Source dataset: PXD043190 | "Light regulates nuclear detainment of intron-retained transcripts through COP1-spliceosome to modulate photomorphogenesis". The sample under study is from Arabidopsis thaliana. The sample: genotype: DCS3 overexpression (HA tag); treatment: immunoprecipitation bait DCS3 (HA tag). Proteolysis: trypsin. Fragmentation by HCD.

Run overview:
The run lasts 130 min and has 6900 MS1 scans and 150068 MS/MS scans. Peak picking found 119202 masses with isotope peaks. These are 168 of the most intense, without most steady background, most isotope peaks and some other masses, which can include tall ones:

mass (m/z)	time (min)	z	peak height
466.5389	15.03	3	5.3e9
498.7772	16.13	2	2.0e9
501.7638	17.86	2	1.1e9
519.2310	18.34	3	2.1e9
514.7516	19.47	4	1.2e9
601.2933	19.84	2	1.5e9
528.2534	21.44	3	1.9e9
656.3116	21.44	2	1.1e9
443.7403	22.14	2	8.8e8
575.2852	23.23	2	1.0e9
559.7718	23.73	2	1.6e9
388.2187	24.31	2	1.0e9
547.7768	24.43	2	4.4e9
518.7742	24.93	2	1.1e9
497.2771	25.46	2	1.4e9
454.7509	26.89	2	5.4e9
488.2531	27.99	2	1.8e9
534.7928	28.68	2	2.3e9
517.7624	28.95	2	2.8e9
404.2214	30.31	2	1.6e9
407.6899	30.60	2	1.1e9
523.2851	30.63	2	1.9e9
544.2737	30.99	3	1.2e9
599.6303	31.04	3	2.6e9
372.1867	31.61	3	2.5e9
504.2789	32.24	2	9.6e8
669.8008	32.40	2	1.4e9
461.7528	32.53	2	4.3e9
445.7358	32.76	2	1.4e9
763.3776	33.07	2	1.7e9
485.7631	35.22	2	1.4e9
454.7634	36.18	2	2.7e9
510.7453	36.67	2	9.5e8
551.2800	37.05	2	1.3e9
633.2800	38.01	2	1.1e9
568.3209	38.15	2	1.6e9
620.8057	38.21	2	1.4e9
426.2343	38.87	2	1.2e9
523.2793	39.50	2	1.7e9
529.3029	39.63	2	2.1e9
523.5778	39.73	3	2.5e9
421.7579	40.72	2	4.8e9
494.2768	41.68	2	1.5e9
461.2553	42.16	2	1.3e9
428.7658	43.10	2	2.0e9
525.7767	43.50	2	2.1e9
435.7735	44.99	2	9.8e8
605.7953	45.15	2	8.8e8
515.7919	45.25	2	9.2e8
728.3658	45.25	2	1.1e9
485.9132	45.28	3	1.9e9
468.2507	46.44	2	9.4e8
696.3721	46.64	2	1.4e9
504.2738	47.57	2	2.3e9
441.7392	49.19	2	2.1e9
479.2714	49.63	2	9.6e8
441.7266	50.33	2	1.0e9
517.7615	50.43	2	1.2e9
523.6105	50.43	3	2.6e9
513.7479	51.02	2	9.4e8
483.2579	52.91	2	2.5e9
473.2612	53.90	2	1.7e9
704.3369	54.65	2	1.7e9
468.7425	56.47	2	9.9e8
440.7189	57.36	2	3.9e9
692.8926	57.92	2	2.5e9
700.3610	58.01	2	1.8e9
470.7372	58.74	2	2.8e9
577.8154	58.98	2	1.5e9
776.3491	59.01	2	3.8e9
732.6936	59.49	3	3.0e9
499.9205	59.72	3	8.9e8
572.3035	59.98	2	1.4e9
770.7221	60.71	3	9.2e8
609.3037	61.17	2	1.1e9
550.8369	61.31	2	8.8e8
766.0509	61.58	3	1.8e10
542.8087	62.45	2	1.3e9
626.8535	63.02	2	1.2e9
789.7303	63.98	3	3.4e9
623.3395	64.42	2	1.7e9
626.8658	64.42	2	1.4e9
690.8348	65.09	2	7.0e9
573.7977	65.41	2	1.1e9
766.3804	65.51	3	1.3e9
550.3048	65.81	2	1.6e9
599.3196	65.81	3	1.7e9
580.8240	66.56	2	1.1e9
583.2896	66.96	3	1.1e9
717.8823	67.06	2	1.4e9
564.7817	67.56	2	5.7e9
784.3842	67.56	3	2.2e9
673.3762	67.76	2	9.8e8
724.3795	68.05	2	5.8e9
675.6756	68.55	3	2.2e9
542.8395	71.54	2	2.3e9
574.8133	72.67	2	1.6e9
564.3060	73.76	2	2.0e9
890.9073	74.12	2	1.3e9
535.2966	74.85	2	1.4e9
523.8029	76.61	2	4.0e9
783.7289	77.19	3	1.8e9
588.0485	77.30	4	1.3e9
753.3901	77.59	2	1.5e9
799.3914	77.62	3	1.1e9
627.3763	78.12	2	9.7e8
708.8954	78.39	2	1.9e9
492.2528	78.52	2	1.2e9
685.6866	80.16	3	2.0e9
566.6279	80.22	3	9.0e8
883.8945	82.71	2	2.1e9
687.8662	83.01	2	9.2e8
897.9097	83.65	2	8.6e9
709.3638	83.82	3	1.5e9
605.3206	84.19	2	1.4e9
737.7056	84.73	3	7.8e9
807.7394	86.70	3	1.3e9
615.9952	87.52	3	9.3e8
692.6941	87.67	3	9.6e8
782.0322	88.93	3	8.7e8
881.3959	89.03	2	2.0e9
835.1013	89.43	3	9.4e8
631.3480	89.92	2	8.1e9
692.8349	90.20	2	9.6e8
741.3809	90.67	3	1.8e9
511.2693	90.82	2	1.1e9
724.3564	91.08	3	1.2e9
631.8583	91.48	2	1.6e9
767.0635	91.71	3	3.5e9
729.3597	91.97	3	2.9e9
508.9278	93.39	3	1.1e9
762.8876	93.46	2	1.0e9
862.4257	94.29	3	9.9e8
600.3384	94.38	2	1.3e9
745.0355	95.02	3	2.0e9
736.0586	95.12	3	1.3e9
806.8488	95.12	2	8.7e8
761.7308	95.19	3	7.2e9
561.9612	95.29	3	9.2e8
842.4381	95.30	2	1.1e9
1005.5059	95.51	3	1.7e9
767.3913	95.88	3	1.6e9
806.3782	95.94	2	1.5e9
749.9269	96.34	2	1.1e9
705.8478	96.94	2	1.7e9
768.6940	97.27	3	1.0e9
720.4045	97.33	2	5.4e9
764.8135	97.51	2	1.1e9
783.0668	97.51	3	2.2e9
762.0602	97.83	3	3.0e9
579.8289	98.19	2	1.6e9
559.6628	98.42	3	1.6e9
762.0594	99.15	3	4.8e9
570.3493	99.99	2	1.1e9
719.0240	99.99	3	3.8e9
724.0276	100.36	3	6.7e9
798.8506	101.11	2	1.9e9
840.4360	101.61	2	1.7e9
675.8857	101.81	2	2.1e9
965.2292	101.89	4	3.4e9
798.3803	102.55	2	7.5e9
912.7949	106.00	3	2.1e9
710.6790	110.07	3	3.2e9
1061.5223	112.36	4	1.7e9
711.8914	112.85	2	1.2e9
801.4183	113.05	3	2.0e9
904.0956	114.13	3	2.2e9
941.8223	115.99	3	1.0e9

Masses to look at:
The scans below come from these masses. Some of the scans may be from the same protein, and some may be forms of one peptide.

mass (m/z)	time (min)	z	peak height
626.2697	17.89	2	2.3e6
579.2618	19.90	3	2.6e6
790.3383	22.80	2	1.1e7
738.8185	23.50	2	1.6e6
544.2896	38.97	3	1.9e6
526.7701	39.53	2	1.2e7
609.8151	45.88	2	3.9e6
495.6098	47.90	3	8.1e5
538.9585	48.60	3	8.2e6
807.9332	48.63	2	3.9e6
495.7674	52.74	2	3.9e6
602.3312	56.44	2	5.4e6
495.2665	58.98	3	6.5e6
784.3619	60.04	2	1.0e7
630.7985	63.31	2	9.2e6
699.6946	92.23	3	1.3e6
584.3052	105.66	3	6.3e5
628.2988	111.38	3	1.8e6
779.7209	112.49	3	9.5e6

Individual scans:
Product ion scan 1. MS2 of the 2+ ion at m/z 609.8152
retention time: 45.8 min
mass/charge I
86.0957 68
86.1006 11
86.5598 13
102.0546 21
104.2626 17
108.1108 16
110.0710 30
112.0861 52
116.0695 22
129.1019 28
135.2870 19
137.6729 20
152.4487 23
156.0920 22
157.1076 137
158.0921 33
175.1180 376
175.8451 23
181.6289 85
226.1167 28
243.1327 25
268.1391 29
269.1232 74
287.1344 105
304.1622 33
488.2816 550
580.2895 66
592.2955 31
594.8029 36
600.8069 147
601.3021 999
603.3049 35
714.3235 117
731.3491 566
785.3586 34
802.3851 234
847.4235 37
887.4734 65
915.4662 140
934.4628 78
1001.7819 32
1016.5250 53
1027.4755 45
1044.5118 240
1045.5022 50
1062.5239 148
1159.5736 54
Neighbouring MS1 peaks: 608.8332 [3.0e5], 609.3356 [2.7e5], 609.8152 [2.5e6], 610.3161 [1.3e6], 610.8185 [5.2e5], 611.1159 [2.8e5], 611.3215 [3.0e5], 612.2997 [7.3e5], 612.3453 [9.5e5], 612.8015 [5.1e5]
What it could be:
1) RQSMLDAIER (99%)
Source protein: TSA1-like protein (NAI2, Q9LSB4)
Interpreted peaks:
mz,ion
86.10,imm(L/I)
102.05,imm(E)
112.09,imm(R-NH3)
157.11,y1-H2O+
158.09,y1-NH3+
175.12,y1+
243.13,internal IE
268.14,b2-NH3+
287.13,y2-NH3+
304.16,y2+
488.28,y4+
600.81,precursor-H2O++
601.30,precursor-NH3++
603.30,y5+
714.32,b6-NH3+
731.35,b6+
785.36,b7-NH3+
802.39,b7+
847.42,y7+
887.47,a8+
915.47,b8+
934.46,y8+
1027.48,b9-NH3+
1044.51,b9+
1045.50,y9-NH3+
1062.52,y9+

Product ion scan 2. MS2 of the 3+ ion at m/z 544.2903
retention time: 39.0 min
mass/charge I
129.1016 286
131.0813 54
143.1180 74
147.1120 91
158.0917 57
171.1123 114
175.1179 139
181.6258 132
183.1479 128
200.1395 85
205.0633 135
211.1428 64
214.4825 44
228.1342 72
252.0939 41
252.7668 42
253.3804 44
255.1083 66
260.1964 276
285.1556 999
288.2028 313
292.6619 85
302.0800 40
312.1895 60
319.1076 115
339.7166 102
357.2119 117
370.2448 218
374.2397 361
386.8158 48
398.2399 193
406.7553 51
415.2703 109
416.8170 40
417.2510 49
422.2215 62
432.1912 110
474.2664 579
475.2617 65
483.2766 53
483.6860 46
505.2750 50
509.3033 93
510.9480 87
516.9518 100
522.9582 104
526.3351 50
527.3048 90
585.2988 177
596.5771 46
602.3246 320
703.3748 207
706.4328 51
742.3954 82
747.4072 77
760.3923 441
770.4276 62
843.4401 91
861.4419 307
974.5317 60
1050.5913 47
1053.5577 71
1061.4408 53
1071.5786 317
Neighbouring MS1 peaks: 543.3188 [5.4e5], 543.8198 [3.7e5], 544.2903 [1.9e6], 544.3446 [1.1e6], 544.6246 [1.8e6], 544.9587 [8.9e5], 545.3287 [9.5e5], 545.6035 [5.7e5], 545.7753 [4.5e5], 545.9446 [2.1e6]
What it could be:
1) M(+15.99)GNLKPLTGTQGEIR (99%)
Source protein: Peroxidase 23 (PER23, O80912)
Interpreted peaks:
mz,ion
158.09,y1-NH3+
175.12,y1+
183.15,internal PL-CO
200.14,internal NL-CO
205.06,b2+
211.14,internal PL
228.13,internal NL
255.11,b3-CH4SO+
285.16,internal GNL
288.20,y2+
292.66,y5-H2O++
302.08,b3-NH3+
312.19,internal PLT
319.11,b3+
417.25,y3+
422.22,y8-H2O++
432.19,b4+
474.27,y4+
522.96,precursor-CH4SO+++
585.30,y5-NH3+
602.32,y5+
703.37,y6+
742.40,y7-H2O+
760.39,y7+
770.43,b7+
843.44,y8-H2O+
861.44,y8+
974.53,y9+
1053.56,y10-H2O+
1071.58,y10+

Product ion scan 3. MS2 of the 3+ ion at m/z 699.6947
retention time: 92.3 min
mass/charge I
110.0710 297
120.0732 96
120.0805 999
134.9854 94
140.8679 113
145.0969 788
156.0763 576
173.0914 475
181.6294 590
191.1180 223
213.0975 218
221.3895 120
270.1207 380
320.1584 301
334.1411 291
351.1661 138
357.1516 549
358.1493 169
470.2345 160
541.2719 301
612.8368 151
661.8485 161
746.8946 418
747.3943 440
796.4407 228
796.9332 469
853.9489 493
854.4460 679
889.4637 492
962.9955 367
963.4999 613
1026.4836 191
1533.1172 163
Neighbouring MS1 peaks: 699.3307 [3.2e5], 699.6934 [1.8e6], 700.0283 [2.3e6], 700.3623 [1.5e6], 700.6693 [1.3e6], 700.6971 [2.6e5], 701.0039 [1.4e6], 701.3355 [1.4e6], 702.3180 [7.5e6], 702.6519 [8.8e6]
What it could be:
1) TAFADVGLNRPSDLVALSGGH (99%)
Source protein: Peroxidase 23 (PER23, O80912)
Interpreted peaks:
mz,ion
110.07,imm(H)
120.08,imm(F)
145.10,a2+
156.08,y1+
173.09,b2+
213.10,y2+
270.12,y3+
320.16,b3+
334.14,internal FAD
357.15,y4+
470.23,y5+
541.27,y6+
661.85,y13++
746.89,y15++
747.39,y15++ iso1
853.95,y17++
854.45,y17++ iso1
889.46,y18++
963.00,y19++
963.50,y19++ iso1

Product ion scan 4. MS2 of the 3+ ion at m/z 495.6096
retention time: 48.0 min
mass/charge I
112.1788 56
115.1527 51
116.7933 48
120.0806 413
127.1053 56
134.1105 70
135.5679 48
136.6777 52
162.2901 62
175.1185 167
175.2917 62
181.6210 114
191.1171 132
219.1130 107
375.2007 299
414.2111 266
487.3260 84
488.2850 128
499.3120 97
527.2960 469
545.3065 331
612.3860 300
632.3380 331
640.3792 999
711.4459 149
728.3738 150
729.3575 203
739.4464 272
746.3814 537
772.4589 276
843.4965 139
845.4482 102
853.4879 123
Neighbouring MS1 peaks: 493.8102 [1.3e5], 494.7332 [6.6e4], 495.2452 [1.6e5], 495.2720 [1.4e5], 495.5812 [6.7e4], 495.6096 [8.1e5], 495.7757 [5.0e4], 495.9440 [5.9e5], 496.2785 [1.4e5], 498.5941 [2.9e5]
What it could be:
1) RQELLVNSGLAER (99%)
Source protein: Pumilio homolog 24 (APUM24, Q9LRZ3)
Interpreted peaks:
mz,ion
175.12,y1+
375.20,y3+
414.21,b3+
488.29,y4+
527.30,b4+
545.31,y5+
612.39,a5+
632.34,y6+
640.38,b5+
728.37,y7-H2O+
729.36,y7-NH3+
739.45,b6+
746.38,y7+
845.45,y8+
853.49,b7+

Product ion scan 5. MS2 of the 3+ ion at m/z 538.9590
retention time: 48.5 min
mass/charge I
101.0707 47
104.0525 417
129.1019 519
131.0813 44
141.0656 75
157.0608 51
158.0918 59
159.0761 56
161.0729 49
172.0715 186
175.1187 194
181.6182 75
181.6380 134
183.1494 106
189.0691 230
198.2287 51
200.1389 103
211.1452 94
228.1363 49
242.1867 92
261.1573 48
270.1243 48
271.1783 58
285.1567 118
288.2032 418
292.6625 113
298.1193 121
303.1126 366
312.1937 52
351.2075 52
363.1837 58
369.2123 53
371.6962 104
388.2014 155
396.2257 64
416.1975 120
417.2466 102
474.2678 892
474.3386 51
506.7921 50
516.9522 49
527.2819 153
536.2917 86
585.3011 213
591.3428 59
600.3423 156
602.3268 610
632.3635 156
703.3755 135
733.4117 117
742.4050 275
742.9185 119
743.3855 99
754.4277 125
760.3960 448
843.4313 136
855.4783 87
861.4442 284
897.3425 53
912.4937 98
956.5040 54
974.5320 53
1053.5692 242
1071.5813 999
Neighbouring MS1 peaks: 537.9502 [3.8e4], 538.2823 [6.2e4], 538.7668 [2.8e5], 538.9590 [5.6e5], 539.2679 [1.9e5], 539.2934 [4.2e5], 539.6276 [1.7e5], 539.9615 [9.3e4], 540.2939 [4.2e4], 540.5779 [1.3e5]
Relative to scan 2, this peptide measures about 15.99 Da lighter. Recurring here: that scan's y3+, y4+, y5+, y6+, y7+, y8+, y9+ and y10+. Moved by the same mass: that scan's b2+ to 189.07, b3+ to 303.11, b4+ to 416.20, b7+ to 754.43.
What it could be:
1) MGNLKPLTGTQGEIR (99%)
Source protein: Peroxidase 23 (PER23, O80912)
Interpreted peaks:
mz,ion
101.07,imm(Q)
104.05,imm(M)
131.08,internal TG-CO
141.07,internal TG-H2O
158.09,y1-NH3+
159.08,internal TG
161.07,a2+
172.07,internal GN
175.12,y1+
183.15,internal PL-CO
189.07,b2+
200.14,internal NL-CO
211.15,internal PL
228.14,internal NL
242.19,internal LK
271.18,y2-NH3+
285.16,internal GNL
288.20,y2+
292.66,y5-H2O++
303.11,b3+
312.19,internal PLT
369.21,internal PLTG
371.70,y7-H2O++
388.20,a4+
416.20,b4+
417.25,y3+
474.27,y4+
536.29,y10++
585.30,y5-NH3+
591.34,y11-H2O++
600.34,y11++
602.33,y5+
703.38,y6+
733.41,y14-H2O++
754.43,b7+
760.40,y7+
843.43,y8-H2O+
855.48,b8+
861.44,y8+
912.49,b9+
974.53,y9+
1053.57,y10-H2O+
1071.58,y10+

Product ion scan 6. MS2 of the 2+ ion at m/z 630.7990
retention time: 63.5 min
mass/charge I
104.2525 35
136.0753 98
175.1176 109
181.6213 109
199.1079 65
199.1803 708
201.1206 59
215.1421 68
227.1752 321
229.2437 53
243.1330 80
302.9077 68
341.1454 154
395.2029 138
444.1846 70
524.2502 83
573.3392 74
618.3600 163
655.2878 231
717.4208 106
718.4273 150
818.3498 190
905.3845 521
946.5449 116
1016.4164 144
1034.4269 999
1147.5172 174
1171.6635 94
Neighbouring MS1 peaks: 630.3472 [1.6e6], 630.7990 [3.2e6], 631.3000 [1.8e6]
What it could be:
1) ILESYMEGYR (99%)
Source protein: Thioredoxin-like protein AAED1, chloroplastic (At2g37240, Q9ZUU2)
Interpreted peaks:
mz,ion
136.08,imm(Y)
175.12,y1+
199.18,a2+
227.18,b2+
243.13,internal LE
395.20,y3+
444.18,y7-H2O++
524.25,y4+
655.29,y5+
818.35,y6+
905.38,y7+
1016.42,y8-H2O+
1034.43,y8+
1147.52,y9+

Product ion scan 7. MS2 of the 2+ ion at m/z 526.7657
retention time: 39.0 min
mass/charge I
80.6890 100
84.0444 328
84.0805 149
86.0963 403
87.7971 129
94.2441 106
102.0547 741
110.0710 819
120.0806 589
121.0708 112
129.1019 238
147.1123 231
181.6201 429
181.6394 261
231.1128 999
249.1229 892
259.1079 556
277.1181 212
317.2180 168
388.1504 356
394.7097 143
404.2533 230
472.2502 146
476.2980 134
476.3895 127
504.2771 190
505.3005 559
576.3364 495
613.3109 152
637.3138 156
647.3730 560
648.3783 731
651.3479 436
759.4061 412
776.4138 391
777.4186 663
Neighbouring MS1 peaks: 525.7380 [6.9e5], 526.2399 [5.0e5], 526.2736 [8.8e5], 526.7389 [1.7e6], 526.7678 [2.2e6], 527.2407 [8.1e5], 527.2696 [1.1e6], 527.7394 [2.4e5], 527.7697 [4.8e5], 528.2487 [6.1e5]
What it could be:
1) EFEAATSGLK (99%)
Source protein: TSA1-like protein (NAI2, Q9LSB4)
Interpreted peaks:
mz,ion
84.04,imm(E-H2O)
84.08,imm(K-NH3)
86.10,imm(L/I)
102.05,a1+
120.08,imm(F)
129.10,y1-H2O+
147.11,y1+
249.12,a2+
259.11,b2-H2O+
277.12,b2+
317.22,y3+
388.15,b3-H2O+
404.25,y4+
505.30,y5+
576.34,y6+
647.37,y7+
776.41,y8+

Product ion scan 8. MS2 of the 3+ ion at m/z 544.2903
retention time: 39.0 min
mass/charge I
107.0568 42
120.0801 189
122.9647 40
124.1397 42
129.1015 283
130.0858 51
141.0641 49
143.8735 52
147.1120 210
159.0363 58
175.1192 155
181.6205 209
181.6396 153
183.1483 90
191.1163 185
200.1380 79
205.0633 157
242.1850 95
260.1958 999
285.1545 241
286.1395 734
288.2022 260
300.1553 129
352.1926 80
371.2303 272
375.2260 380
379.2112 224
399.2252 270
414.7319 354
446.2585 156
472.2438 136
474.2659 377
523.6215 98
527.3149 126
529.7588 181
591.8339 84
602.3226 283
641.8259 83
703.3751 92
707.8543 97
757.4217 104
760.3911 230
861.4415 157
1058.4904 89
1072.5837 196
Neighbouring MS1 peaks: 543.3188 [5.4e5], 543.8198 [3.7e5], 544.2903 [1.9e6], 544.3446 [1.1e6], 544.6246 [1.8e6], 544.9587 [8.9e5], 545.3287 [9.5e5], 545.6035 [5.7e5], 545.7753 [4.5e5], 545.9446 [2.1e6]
The same precursor as scan 2 and at about the same time. Shared peaks include that scan's b2+, y1+, y2+, y4+, y5+, y6+, y7+ and y8+.
What it could be:
1) M(+15.99)GNLKPLTGTQGEIR (99%)
Source protein: Peroxidase 23 (PER23, O80912)
Interpreted peaks:
mz,ion
141.06,b2-CH4SO+
175.12,y1+
205.06,b2+
285.15,internal GNL
288.20,y2+
300.16,internal GEI
352.19,y6++
474.27,y4+
591.83,y11-NH3++
602.32,y5+
703.38,y6+
760.39,y7+
861.44,y8+

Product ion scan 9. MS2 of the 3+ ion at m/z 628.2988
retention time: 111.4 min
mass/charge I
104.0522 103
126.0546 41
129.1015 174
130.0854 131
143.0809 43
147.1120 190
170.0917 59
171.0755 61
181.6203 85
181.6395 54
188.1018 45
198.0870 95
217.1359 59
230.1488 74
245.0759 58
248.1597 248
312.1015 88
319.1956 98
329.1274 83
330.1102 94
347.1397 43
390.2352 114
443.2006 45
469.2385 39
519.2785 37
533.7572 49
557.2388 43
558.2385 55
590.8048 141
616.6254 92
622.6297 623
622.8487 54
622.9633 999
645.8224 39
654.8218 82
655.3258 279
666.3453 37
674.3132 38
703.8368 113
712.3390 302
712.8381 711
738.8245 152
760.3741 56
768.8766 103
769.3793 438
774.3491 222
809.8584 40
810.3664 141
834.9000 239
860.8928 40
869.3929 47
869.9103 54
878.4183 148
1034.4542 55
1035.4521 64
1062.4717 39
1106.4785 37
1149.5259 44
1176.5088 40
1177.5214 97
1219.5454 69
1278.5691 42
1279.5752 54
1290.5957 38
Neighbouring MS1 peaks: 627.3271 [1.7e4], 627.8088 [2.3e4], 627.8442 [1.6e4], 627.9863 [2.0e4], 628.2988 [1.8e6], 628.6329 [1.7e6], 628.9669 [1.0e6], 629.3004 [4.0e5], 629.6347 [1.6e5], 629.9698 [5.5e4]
What it could be:
1) QSMLDEIERDFEAATK (99%)
Source protein: TSA1-like protein (NAI2, Q9LSB4)
Interpreted peaks:
mz,ion
104.05,imm(M)
129.10,y1-H2O+
130.09,y1-NH3+
143.08,internal AA
147.11,y1+
188.10,a2+
198.09,b2-H2O+
230.15,y2-H2O+
245.08,internal DE
248.16,y2+
319.20,y3+
329.13,b3-H2O+
330.11,b3-NH3+
347.14,b3+
390.24,y4+
443.20,b4-NH3+
469.24,y8++
519.28,y5+
533.76,y9++
557.24,b5-H2O+
622.63,precursor-NH3+++
622.96,precursor-NH3+++ iso1
645.82,y11-H2O++
654.82,y11++
666.35,y6+
712.34,y12++
738.82,b12-NH3++
760.37,y13-NH3++
768.88,y13++
809.86,b14-NH3++
869.39,y15-NH3++

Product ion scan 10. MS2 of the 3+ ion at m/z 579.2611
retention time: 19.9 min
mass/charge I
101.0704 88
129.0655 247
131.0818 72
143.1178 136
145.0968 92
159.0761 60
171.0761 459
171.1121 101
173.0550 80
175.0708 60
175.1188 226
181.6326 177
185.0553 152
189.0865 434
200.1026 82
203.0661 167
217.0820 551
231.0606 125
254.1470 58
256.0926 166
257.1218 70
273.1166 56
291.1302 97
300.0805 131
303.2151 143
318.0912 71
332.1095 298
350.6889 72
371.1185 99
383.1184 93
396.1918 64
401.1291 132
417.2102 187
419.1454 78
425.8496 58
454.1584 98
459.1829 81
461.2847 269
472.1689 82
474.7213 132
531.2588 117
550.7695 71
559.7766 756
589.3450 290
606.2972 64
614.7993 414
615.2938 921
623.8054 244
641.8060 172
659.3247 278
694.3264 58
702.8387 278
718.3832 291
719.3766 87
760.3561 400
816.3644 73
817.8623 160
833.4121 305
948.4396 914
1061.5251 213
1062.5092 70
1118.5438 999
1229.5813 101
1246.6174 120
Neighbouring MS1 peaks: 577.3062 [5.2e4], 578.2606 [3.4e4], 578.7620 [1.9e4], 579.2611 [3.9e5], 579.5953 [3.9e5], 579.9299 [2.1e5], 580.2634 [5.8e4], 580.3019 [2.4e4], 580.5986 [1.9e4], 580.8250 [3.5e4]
What it could be:
1) TDDSAQGLDDEQSAKR (99%)
Source protein: TSA1-like protein (NAI2, Q9LSB4)
Interpreted peaks:
mz,ion
101.07,imm(Q)
131.08,internal SA-CO
143.12,internal GL-CO
159.08,internal SA
171.11,internal GL
175.07,internal DS-CO
175.12,y1+
185.06,internal DS-H2O
189.09,a2+
200.10,internal AQ
203.07,internal DS
217.08,b2+
231.06,internal DD
300.08,internal DDS-H2O
303.22,y2+
318.09,internal DDS
332.11,b3+
350.69,y6-H2O++
401.13,b4-H2O+
417.21,y7++
419.15,b4+
461.28,y4+
472.17,b5-H2O+
474.72,y8++
531.26,y9++
550.77,y10-H2O++
559.78,y10++
589.35,y5+
614.80,y11-H2O++
615.29,y11-NH3++
623.81,y11++
659.32,y12++
694.33,y13-NH3++
702.84,y13++
718.38,y6+
760.36,y14++
817.86,y15++
833.41,y7+
948.44,y8+
1061.53,y9+
1118.54,y10+
1229.58,y11-NH3+
1246.62,y11+

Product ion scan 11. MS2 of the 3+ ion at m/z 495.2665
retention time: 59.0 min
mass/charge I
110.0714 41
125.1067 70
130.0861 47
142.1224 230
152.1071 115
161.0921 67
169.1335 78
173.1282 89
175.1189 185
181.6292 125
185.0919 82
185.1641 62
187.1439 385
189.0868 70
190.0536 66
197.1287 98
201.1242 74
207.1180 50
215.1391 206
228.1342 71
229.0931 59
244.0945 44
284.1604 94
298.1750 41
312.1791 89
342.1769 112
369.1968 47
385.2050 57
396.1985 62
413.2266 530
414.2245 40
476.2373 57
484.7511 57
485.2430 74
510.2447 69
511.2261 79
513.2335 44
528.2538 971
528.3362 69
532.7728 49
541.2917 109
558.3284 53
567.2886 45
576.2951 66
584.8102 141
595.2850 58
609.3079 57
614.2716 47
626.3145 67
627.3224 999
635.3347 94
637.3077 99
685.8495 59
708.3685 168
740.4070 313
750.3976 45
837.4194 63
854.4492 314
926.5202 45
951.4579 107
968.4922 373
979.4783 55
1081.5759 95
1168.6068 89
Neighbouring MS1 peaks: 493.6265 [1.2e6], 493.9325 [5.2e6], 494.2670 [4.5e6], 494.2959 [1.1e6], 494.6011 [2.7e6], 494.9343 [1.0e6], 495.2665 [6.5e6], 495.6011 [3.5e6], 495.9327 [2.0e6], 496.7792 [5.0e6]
What it could be:
1) LTTSLNNLVDTHR (99%)
Source protein: TSA1-like protein (NAI2, Q9LSB4)
Interpreted peaks:
mz,ion
110.07,imm(H)
161.09,internal TS-CO
173.13,internal SL-CO
175.12,y1+
187.14,a2+
189.09,internal TS
197.13,b2-H2O+
201.12,internal SL
207.12,y3++
215.14,b2+
228.13,internal LN
229.09,internal NN
298.18,b3-H2O+
312.18,y2+
342.18,internal LNN
385.21,b4-H2O+
396.20,y3-NH3+
413.23,y3+
476.24,y8-NH3++
484.75,y8++
510.24,y4-H2O+
511.23,y4-NH3+
528.25,y4+
541.29,y9++
576.30,y10-NH3++
584.81,y10++
609.31,y5-H2O+
627.32,y5+
635.33,y11++
685.85,y12++
740.41,y6+
837.42,y7-NH3+
854.45,y7+
951.46,y8-NH3+
968.49,y8+
1081.58,y9+
1168.61,y10+

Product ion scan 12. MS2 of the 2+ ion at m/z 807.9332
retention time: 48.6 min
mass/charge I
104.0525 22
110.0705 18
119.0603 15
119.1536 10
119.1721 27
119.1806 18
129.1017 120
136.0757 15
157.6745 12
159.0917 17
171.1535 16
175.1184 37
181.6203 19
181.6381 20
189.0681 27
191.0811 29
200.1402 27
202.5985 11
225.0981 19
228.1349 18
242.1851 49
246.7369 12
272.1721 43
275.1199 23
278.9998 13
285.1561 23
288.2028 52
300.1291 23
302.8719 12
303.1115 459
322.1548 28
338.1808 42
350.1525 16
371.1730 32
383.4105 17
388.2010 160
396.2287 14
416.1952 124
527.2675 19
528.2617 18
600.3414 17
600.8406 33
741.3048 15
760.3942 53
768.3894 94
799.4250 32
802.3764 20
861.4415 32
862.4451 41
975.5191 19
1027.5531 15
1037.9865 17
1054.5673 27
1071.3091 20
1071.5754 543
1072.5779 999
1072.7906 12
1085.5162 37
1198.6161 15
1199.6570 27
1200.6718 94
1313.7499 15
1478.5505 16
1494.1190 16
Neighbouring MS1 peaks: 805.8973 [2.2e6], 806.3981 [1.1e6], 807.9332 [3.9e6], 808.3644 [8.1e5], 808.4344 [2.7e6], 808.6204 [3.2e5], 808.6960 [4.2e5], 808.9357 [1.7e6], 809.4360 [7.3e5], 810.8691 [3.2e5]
The same neutral mass as scan 5, at another charge and at about the same time. Recurring here: that scan's b3+, b4+, y1+, y2+, y7+, y8+, y10+ and y11++.
What it could be:
1) MGNLKPLTGTQGEIR (99%)
Source protein: Peroxidase 23 (PER23, O80912)
Interpreted peaks:
mz,ion
104.05,imm(M)
175.12,y1+
189.07,b2+
275.12,a3+
285.16,internal GNL
288.20,y2+
303.11,b3+
388.20,a4+
416.20,b4+
527.27,b5-NH3+
600.34,y11++
760.39,y7+
799.43,precursor-NH3++
861.44,y8+
1071.58,y10+
1198.62,b12+

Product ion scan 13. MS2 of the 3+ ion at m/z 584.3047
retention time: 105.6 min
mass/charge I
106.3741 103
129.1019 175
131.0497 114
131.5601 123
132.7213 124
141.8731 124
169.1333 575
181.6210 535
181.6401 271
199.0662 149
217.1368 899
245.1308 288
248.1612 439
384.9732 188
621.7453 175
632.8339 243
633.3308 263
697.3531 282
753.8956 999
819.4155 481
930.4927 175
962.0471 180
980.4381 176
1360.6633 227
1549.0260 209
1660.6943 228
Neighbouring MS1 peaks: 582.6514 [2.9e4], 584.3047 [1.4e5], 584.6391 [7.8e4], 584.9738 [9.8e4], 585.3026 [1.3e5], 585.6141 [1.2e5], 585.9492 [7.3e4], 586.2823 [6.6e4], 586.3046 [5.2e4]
What it could be:
1) IMLEAIEREFEAATK (90%)
Source protein: TSA1-like protein (NAI2, Q9LSB4)
Interpreted peaks:
mz,ion
129.10,y1-H2O+
217.14,a2+
245.13,b2+
248.16,y2+
632.83,y11++
633.33,y11++ iso1
697.35,y12++
753.90,y13++
819.42,y14++

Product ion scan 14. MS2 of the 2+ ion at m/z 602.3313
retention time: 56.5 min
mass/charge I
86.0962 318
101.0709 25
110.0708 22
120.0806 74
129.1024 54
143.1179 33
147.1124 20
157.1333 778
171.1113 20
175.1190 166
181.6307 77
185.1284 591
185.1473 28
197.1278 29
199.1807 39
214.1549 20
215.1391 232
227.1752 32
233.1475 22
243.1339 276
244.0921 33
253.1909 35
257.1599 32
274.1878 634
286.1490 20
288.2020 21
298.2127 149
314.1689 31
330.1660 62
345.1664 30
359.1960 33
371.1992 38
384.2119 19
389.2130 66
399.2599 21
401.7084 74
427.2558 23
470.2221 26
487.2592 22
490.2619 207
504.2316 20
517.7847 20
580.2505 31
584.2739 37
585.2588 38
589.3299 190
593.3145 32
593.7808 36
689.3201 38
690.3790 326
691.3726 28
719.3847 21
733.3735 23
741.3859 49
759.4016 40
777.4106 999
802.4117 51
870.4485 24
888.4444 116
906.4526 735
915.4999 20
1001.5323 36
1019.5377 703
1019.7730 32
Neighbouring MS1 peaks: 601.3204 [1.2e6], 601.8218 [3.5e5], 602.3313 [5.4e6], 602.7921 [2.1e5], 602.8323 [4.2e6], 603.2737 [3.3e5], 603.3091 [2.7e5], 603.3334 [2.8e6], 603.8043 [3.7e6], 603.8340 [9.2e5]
What it could be:
1) AILESTVTDVR (99%)
Source protein: Signal recognition particle subunit SRP68 (At5g61970, A0A654GEA1)
Interpreted peaks:
mz,ion
86.10,imm(L/I)
157.13,a2+
175.12,y1+
185.13,b2+
199.18,internal IL-CO
215.14,internal LE-CO
227.18,internal IL
243.13,internal LE
257.16,y2-NH3+
274.19,y2+
298.21,b3+
330.17,internal LES
389.21,y3+
399.26,a4+
427.26,b4+
490.26,y4+
589.33,y5+
690.38,y6+
759.40,y7-H2O+
777.41,y7+
888.44,y8-H2O+
906.45,y8+
1001.53,y9-H2O+
1019.54,y9+

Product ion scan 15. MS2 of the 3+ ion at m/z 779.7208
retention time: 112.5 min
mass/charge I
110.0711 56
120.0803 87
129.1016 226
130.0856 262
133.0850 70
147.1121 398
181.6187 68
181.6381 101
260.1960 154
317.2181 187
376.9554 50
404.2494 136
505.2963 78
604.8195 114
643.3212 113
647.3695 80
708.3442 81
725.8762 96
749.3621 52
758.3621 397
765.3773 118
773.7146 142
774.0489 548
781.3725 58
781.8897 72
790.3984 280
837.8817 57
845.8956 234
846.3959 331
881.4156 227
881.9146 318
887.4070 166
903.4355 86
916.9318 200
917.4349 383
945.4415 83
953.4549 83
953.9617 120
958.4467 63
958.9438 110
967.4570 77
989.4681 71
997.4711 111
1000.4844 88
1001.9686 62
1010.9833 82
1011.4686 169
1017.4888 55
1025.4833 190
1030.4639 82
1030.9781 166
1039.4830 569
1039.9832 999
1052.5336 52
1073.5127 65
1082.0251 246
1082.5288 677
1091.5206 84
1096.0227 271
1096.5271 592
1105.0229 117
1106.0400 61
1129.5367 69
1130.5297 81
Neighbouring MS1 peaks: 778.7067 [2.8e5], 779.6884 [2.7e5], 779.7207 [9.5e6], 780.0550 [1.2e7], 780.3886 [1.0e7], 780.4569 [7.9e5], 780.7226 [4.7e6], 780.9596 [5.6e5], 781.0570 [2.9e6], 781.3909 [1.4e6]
Compared with scan 7, this peptide measures about 1284.62 Da heavier. Recurring here: that scan's y1+, y3+, y4+, y5+ and y7+.
What it could be:
1) RQNMLDEIEREFEAATSGLK (99%)
Source protein: TSA1-like protein (NAI2, Q9LSB4)
Interpreted peaks:
mz,ion
120.08,imm(F)
129.10,y1-H2O+
130.09,y1-NH3+
147.11,y1+
260.20,y2+
317.22,y3+
404.25,y4+
505.30,y5+
604.82,y11++
643.32,b10++
647.37,y7+
725.88,y13++
758.36,b6+
773.71,precursor-H2O+++
774.05,precursor-NH3+++
781.37,b12++
781.89,y14-NH3++
790.40,y14++
845.90,b13++
846.40,b13++ iso1
881.42,b14++
881.91,b14++ iso1
887.41,b7+
916.93,b15++
917.43,b15++ iso1
958.45,b16-H2O++
958.94,b16-NH3++
967.46,b16++
1000.48,b8+
1001.97,b17-H2O++
1010.98,b17++
1030.46,b18-H2O++
1030.98,b18-NH3++
1039.48,b18++
1039.98,b18++ iso1
1052.53,y10+
1082.03,y19-H2O++
1082.53,y19-NH3++
1096.02,b19++
1096.53,b19++ iso1
1129.54,b9+

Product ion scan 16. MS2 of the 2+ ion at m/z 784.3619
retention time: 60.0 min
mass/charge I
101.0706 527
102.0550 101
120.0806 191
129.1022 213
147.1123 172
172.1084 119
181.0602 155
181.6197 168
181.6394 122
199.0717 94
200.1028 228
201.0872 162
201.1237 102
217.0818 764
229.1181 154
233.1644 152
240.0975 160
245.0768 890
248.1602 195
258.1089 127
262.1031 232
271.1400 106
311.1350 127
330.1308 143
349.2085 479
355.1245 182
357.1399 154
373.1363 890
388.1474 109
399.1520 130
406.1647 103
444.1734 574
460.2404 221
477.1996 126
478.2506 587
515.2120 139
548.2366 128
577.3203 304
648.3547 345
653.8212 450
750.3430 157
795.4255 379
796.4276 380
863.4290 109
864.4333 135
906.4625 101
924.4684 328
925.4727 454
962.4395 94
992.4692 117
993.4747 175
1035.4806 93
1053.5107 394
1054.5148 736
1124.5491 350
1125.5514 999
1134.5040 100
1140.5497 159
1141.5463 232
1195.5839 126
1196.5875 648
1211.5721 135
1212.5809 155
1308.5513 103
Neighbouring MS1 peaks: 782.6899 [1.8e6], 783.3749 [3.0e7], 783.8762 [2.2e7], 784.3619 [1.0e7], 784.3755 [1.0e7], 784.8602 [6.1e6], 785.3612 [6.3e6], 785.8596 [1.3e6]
What it could be:
1) DEQAAEEFAVETTK (99%)
Source protein: TSA1-like protein (NAI2, Q9LSB4)
Interpreted peaks:
mz,ion
101.07,imm(Q)
102.06,imm(E)
120.08,imm(F)
129.10,y1-H2O+
147.11,y1+
172.11,internal QA-CO
200.10,internal QA
201.09,internal AE
201.12,internal VE-CO
217.08,a2+
229.12,internal VE
240.10,internal EQ-H2O
245.08,b2+
248.16,y2+
258.11,internal EQ
271.14,internal QAA
330.13,internal AEE
349.21,y3+
355.12,b3-H2O+
373.14,b3+
388.15,internal EEF-H2O
406.16,internal EEF
444.17,b4+
460.24,y4-H2O+
477.20,internal AEEF
478.25,y4+
515.21,b5+
577.32,y5+
648.35,y6+
795.43,y7+
796.43,y7+ iso1
906.46,y8-H2O+
924.47,y8+
1053.51,y9+
1124.55,y10+
1195.58,y11+

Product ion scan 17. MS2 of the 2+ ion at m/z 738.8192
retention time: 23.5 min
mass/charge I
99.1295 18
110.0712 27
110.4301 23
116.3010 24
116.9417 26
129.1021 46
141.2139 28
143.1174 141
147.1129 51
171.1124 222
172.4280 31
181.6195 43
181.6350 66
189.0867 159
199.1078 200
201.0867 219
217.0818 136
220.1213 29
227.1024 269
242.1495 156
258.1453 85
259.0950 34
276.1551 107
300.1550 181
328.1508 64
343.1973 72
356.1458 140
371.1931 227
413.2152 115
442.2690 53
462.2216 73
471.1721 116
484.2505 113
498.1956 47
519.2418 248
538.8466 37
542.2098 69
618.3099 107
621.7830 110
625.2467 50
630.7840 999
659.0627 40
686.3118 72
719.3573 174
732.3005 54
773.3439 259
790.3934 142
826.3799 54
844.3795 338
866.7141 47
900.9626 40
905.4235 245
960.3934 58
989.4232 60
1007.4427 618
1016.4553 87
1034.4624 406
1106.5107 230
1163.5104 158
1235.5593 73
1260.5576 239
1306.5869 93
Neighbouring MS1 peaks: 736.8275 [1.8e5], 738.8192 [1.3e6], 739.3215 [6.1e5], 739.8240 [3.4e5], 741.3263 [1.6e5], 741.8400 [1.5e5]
What it could be:
1) SEPEEDATVGGEEK (99%)
Source protein: Flowering locus K homology domain (FLK, Q9SR13)
Interpreted peaks:
mz,ion
129.10,y1-H2O+
147.11,y1+
189.09,a2+
199.11,internal EP-CO
217.08,b2+
227.10,internal EP
258.15,y2-H2O+
259.10,internal EE
276.16,y2+
356.15,internal EPE
462.22,y4+
471.17,internal PEED
519.24,y5+
542.21,internal PEEDA
618.31,y6+
621.78,y12-H2O++
630.78,y12++
719.36,y7+
790.39,y8+
905.42,y9+
1016.46,y10-H2O+
1034.46,y10+
1163.51,y11+
1260.56,y12+

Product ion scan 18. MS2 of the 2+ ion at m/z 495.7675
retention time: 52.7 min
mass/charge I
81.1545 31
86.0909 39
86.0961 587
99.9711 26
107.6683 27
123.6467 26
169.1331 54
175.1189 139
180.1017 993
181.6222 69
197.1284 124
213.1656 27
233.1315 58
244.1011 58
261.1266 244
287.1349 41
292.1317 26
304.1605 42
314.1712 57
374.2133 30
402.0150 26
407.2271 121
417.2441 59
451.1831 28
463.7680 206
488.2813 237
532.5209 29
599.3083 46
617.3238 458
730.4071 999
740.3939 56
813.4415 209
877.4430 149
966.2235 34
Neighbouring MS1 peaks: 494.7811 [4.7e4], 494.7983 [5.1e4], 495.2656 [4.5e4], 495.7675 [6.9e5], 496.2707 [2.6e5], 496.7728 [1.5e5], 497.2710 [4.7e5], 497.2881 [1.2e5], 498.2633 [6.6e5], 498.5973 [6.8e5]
What it could be:
1) IM(+15.99)LEAIER (99%)
Source protein: TSA1-like protein (NAI2, Q9LSB4)
Interpreted peaks:
mz,ion
86.10,imm(L/I)
175.12,y1+
197.13,b2-CH4SO+
233.13,a2+
261.13,b2+
287.13,y2-NH3+
304.16,y2+
314.17,internal LEA
374.21,b3+
417.24,y3+
463.77,precursor-CH4SO++
488.28,y4+
599.31,y5-H2O+
617.32,y5+
730.41,y6+
813.44,y7-CH4SO+
877.44,y7+

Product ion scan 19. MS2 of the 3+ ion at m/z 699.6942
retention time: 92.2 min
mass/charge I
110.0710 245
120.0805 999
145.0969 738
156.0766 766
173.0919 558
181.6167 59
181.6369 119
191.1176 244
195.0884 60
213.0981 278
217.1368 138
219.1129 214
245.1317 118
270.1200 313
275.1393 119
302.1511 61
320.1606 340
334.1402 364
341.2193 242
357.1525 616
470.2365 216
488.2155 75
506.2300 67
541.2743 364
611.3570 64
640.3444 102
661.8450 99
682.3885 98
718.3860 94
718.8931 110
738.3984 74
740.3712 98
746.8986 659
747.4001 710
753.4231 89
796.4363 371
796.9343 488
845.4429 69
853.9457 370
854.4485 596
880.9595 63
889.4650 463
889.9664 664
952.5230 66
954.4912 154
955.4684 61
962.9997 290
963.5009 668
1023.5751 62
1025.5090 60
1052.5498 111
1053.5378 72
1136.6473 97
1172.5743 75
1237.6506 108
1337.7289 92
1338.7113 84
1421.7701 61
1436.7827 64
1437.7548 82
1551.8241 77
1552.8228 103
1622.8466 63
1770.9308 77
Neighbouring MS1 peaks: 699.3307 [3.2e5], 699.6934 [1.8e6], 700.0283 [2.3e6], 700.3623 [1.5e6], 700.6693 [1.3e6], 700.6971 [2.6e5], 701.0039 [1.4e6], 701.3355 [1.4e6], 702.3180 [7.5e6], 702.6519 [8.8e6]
The same precursor as scan 3 and at about the same time. Recurring here: that scan's y4+, y5+, y6+, y13++, y15++, y17++, y18++ and y19++.
What it could be:
1) TAFADVGLNRPSDLVALSGGH (99%)
Source protein: Peroxidase 23 (PER23, O80912)
Interpreted peaks:
mz,ion
110.07,imm(H)
120.08,imm(F)
145.10,a2+
156.08,y1+
173.09,b2+
191.12,internal AF-CO
195.09,y2-H2O+
213.10,y2+
219.11,internal AF
270.12,y3+
302.15,b3-H2O+
320.16,b3+
334.14,internal FAD
357.15,y4+
470.24,y5+
488.22,b5-H2O+
506.23,b5+
541.27,y6+
640.34,y7+
661.85,y13++
718.39,y14++
718.89,y14++ iso1
746.90,y15++
747.40,y15++ iso1
753.42,y8+
796.44,y16++
796.93,y16++ iso1
853.95,y17++
854.45,y17++ iso1
880.96,y18-NH3++
889.47,y18++
889.97,y18++ iso1
954.49,y19-NH3++
963.00,y19++

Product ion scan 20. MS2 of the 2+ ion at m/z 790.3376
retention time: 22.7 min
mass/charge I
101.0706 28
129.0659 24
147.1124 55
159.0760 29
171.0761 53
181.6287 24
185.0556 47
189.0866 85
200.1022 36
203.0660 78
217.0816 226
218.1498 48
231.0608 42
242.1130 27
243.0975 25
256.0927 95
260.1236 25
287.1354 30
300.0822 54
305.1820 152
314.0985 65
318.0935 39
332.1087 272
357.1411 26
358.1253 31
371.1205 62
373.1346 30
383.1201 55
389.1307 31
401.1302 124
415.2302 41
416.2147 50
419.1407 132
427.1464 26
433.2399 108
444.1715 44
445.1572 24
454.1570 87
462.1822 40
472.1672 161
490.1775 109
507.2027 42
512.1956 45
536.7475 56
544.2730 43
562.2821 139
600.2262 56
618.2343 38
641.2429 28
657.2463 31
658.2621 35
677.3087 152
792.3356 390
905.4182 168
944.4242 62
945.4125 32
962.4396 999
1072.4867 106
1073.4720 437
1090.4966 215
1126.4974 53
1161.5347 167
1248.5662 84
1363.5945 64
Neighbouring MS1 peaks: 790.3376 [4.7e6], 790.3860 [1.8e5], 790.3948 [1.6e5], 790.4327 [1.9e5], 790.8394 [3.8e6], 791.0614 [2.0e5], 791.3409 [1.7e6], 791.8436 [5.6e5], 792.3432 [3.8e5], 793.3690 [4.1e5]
Compared with scan 10, this peptide measures about 156.10 Da lighter. Recurring here: scan 10's b2+, b3+ and b4+. Shifted by that mass: that scan's y2+ to 147.11 (y1+ here), y4+ to 305.18 (y3+ here), y5+ to 433.24 (y4+ here), y6+ to 562.28 (y5+ here), y7+ to 677.31 (y6+ here).
What it could be:
1) TDDSAQGLDDEQSAK (99%)
Source protein: TSA1-like protein (NAI2, Q9LSB4)
Interpreted peaks:
mz,ion
101.07,imm(Q)
147.11,y1+
159.08,internal SA
185.06,internal DS-H2O
189.09,a2+
200.10,internal AQ
203.07,internal DS
217.08,b2+
218.15,y2+
231.06,internal DD
287.14,internal SAQ
300.08,internal DDS-H2O
305.18,y3+
314.10,b3-H2O+
318.09,internal DDS
332.11,b3+
373.13,internal DEQ
389.13,internal DDSA
401.13,b4-H2O+
415.23,y4-H2O+
416.21,y4-NH3+
419.14,b4+
433.24,y4+
462.18,a5+
472.17,b5-H2O+
490.18,b5+
536.75,y10-H2O++
544.27,y5-H2O+
562.28,y5+
600.23,b6-H2O+
618.23,b6+
657.25,b7-H2O+
677.31,y6+
792.34,y7+
905.42,y8+
944.42,y9-H2O+
945.41,y9-NH3+
962.44,y9+
1072.49,y10-H2O+
1073.47,y10-NH3+
1090.50,y10+
1161.53,y11+
1248.57,y12+
1363.59,y13+

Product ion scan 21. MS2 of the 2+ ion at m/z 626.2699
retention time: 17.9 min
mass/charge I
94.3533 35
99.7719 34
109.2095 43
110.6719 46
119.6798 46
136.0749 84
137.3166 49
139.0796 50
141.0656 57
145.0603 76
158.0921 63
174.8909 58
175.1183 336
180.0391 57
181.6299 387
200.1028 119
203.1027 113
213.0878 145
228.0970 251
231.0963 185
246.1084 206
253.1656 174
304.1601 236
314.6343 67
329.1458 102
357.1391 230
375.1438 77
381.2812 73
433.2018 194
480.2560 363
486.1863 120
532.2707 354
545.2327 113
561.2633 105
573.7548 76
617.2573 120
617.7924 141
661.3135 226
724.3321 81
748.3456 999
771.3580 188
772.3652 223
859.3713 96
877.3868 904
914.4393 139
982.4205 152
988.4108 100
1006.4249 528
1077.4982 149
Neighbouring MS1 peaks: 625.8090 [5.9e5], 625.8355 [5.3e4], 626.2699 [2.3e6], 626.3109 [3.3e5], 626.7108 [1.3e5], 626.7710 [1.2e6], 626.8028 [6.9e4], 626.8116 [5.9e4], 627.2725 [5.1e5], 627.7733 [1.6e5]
What it could be:
1) SGTEESEVEER (99%)
Source protein: Uncharacterized protein (At2g22795, F4IKG5)
Interpreted peaks:
mz,ion
145.06,b2+
158.09,y1-NH3+
175.12,y1+
203.10,internal TE-CO
213.09,internal TE-H2O
228.10,b3-H2O+
231.10,internal TE
246.11,b3+
304.16,y2+
357.14,b4-H2O+
433.20,y3+
486.19,b5-H2O+
532.27,y4+
545.23,y9-H2O++
617.26,precursor-H2O++
661.31,y5+
748.35,y6+
859.37,y7-H2O+
877.39,y7+
988.41,y8-H2O+
1006.42,y8+

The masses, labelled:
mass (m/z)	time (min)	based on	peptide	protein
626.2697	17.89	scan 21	SGTEESEVEER	Uncharacterized protein (F4IKG5)
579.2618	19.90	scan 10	TDDSAQGLDDEQSAKR	NAI2
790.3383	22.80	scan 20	TDDSAQGLDDEQSAK	NAI2
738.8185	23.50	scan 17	SEPEEDATVGGEEK	FLK
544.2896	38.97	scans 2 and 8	M(+15.99)GNLKPLTGTQGEIR	PER23
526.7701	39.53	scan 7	EFEAATSGLK	NAI2
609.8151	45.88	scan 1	RQSMLDAIER	NAI2
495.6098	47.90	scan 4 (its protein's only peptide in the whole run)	RQELLVNSGLAER	APUM24 (rests on one peptide)
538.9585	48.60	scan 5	MGNLKPLTGTQGEIR	PER23
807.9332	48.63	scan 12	MGNLKPLTGTQGEIR	PER23
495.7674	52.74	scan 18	IM(+15.99)LEAIER	NAI2
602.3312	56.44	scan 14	AILESTVTDVR	Signal recognition particle subunit SRP68 (A0A654GEA1)
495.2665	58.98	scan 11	LTTSLNNLVDTHR	NAI2
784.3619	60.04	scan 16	DEQAAEEFAVETTK	NAI2
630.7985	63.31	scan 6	ILESYMEGYR	At2g37240
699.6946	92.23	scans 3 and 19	TAFADVGLNRPSDLVALSGGH	PER23
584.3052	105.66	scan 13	IMLEAIEREFEAATK	NAI2
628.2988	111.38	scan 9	QSMLDEIERDFEAATK	NAI2
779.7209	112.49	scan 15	RQNMLDEIEREFEAATSGLK	NAI2

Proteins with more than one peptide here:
- Scans 1, 7, 9, 10, 11, 13, 15, 16, 18 and 20: 10 peptides of TSA1-like protein (NAI2, Q9LSB4). These scans cover residues 171-202, 261-280, 302-311, 419-433, 544-556 and 745-758 of its 772 residues.
- Scans 2, 3, 5, 8, 12 and 19: 2 peptides of Peroxidase 23 (PER23, O80912). These scans cover residues 179-199 and 312-326 of its 349 residues.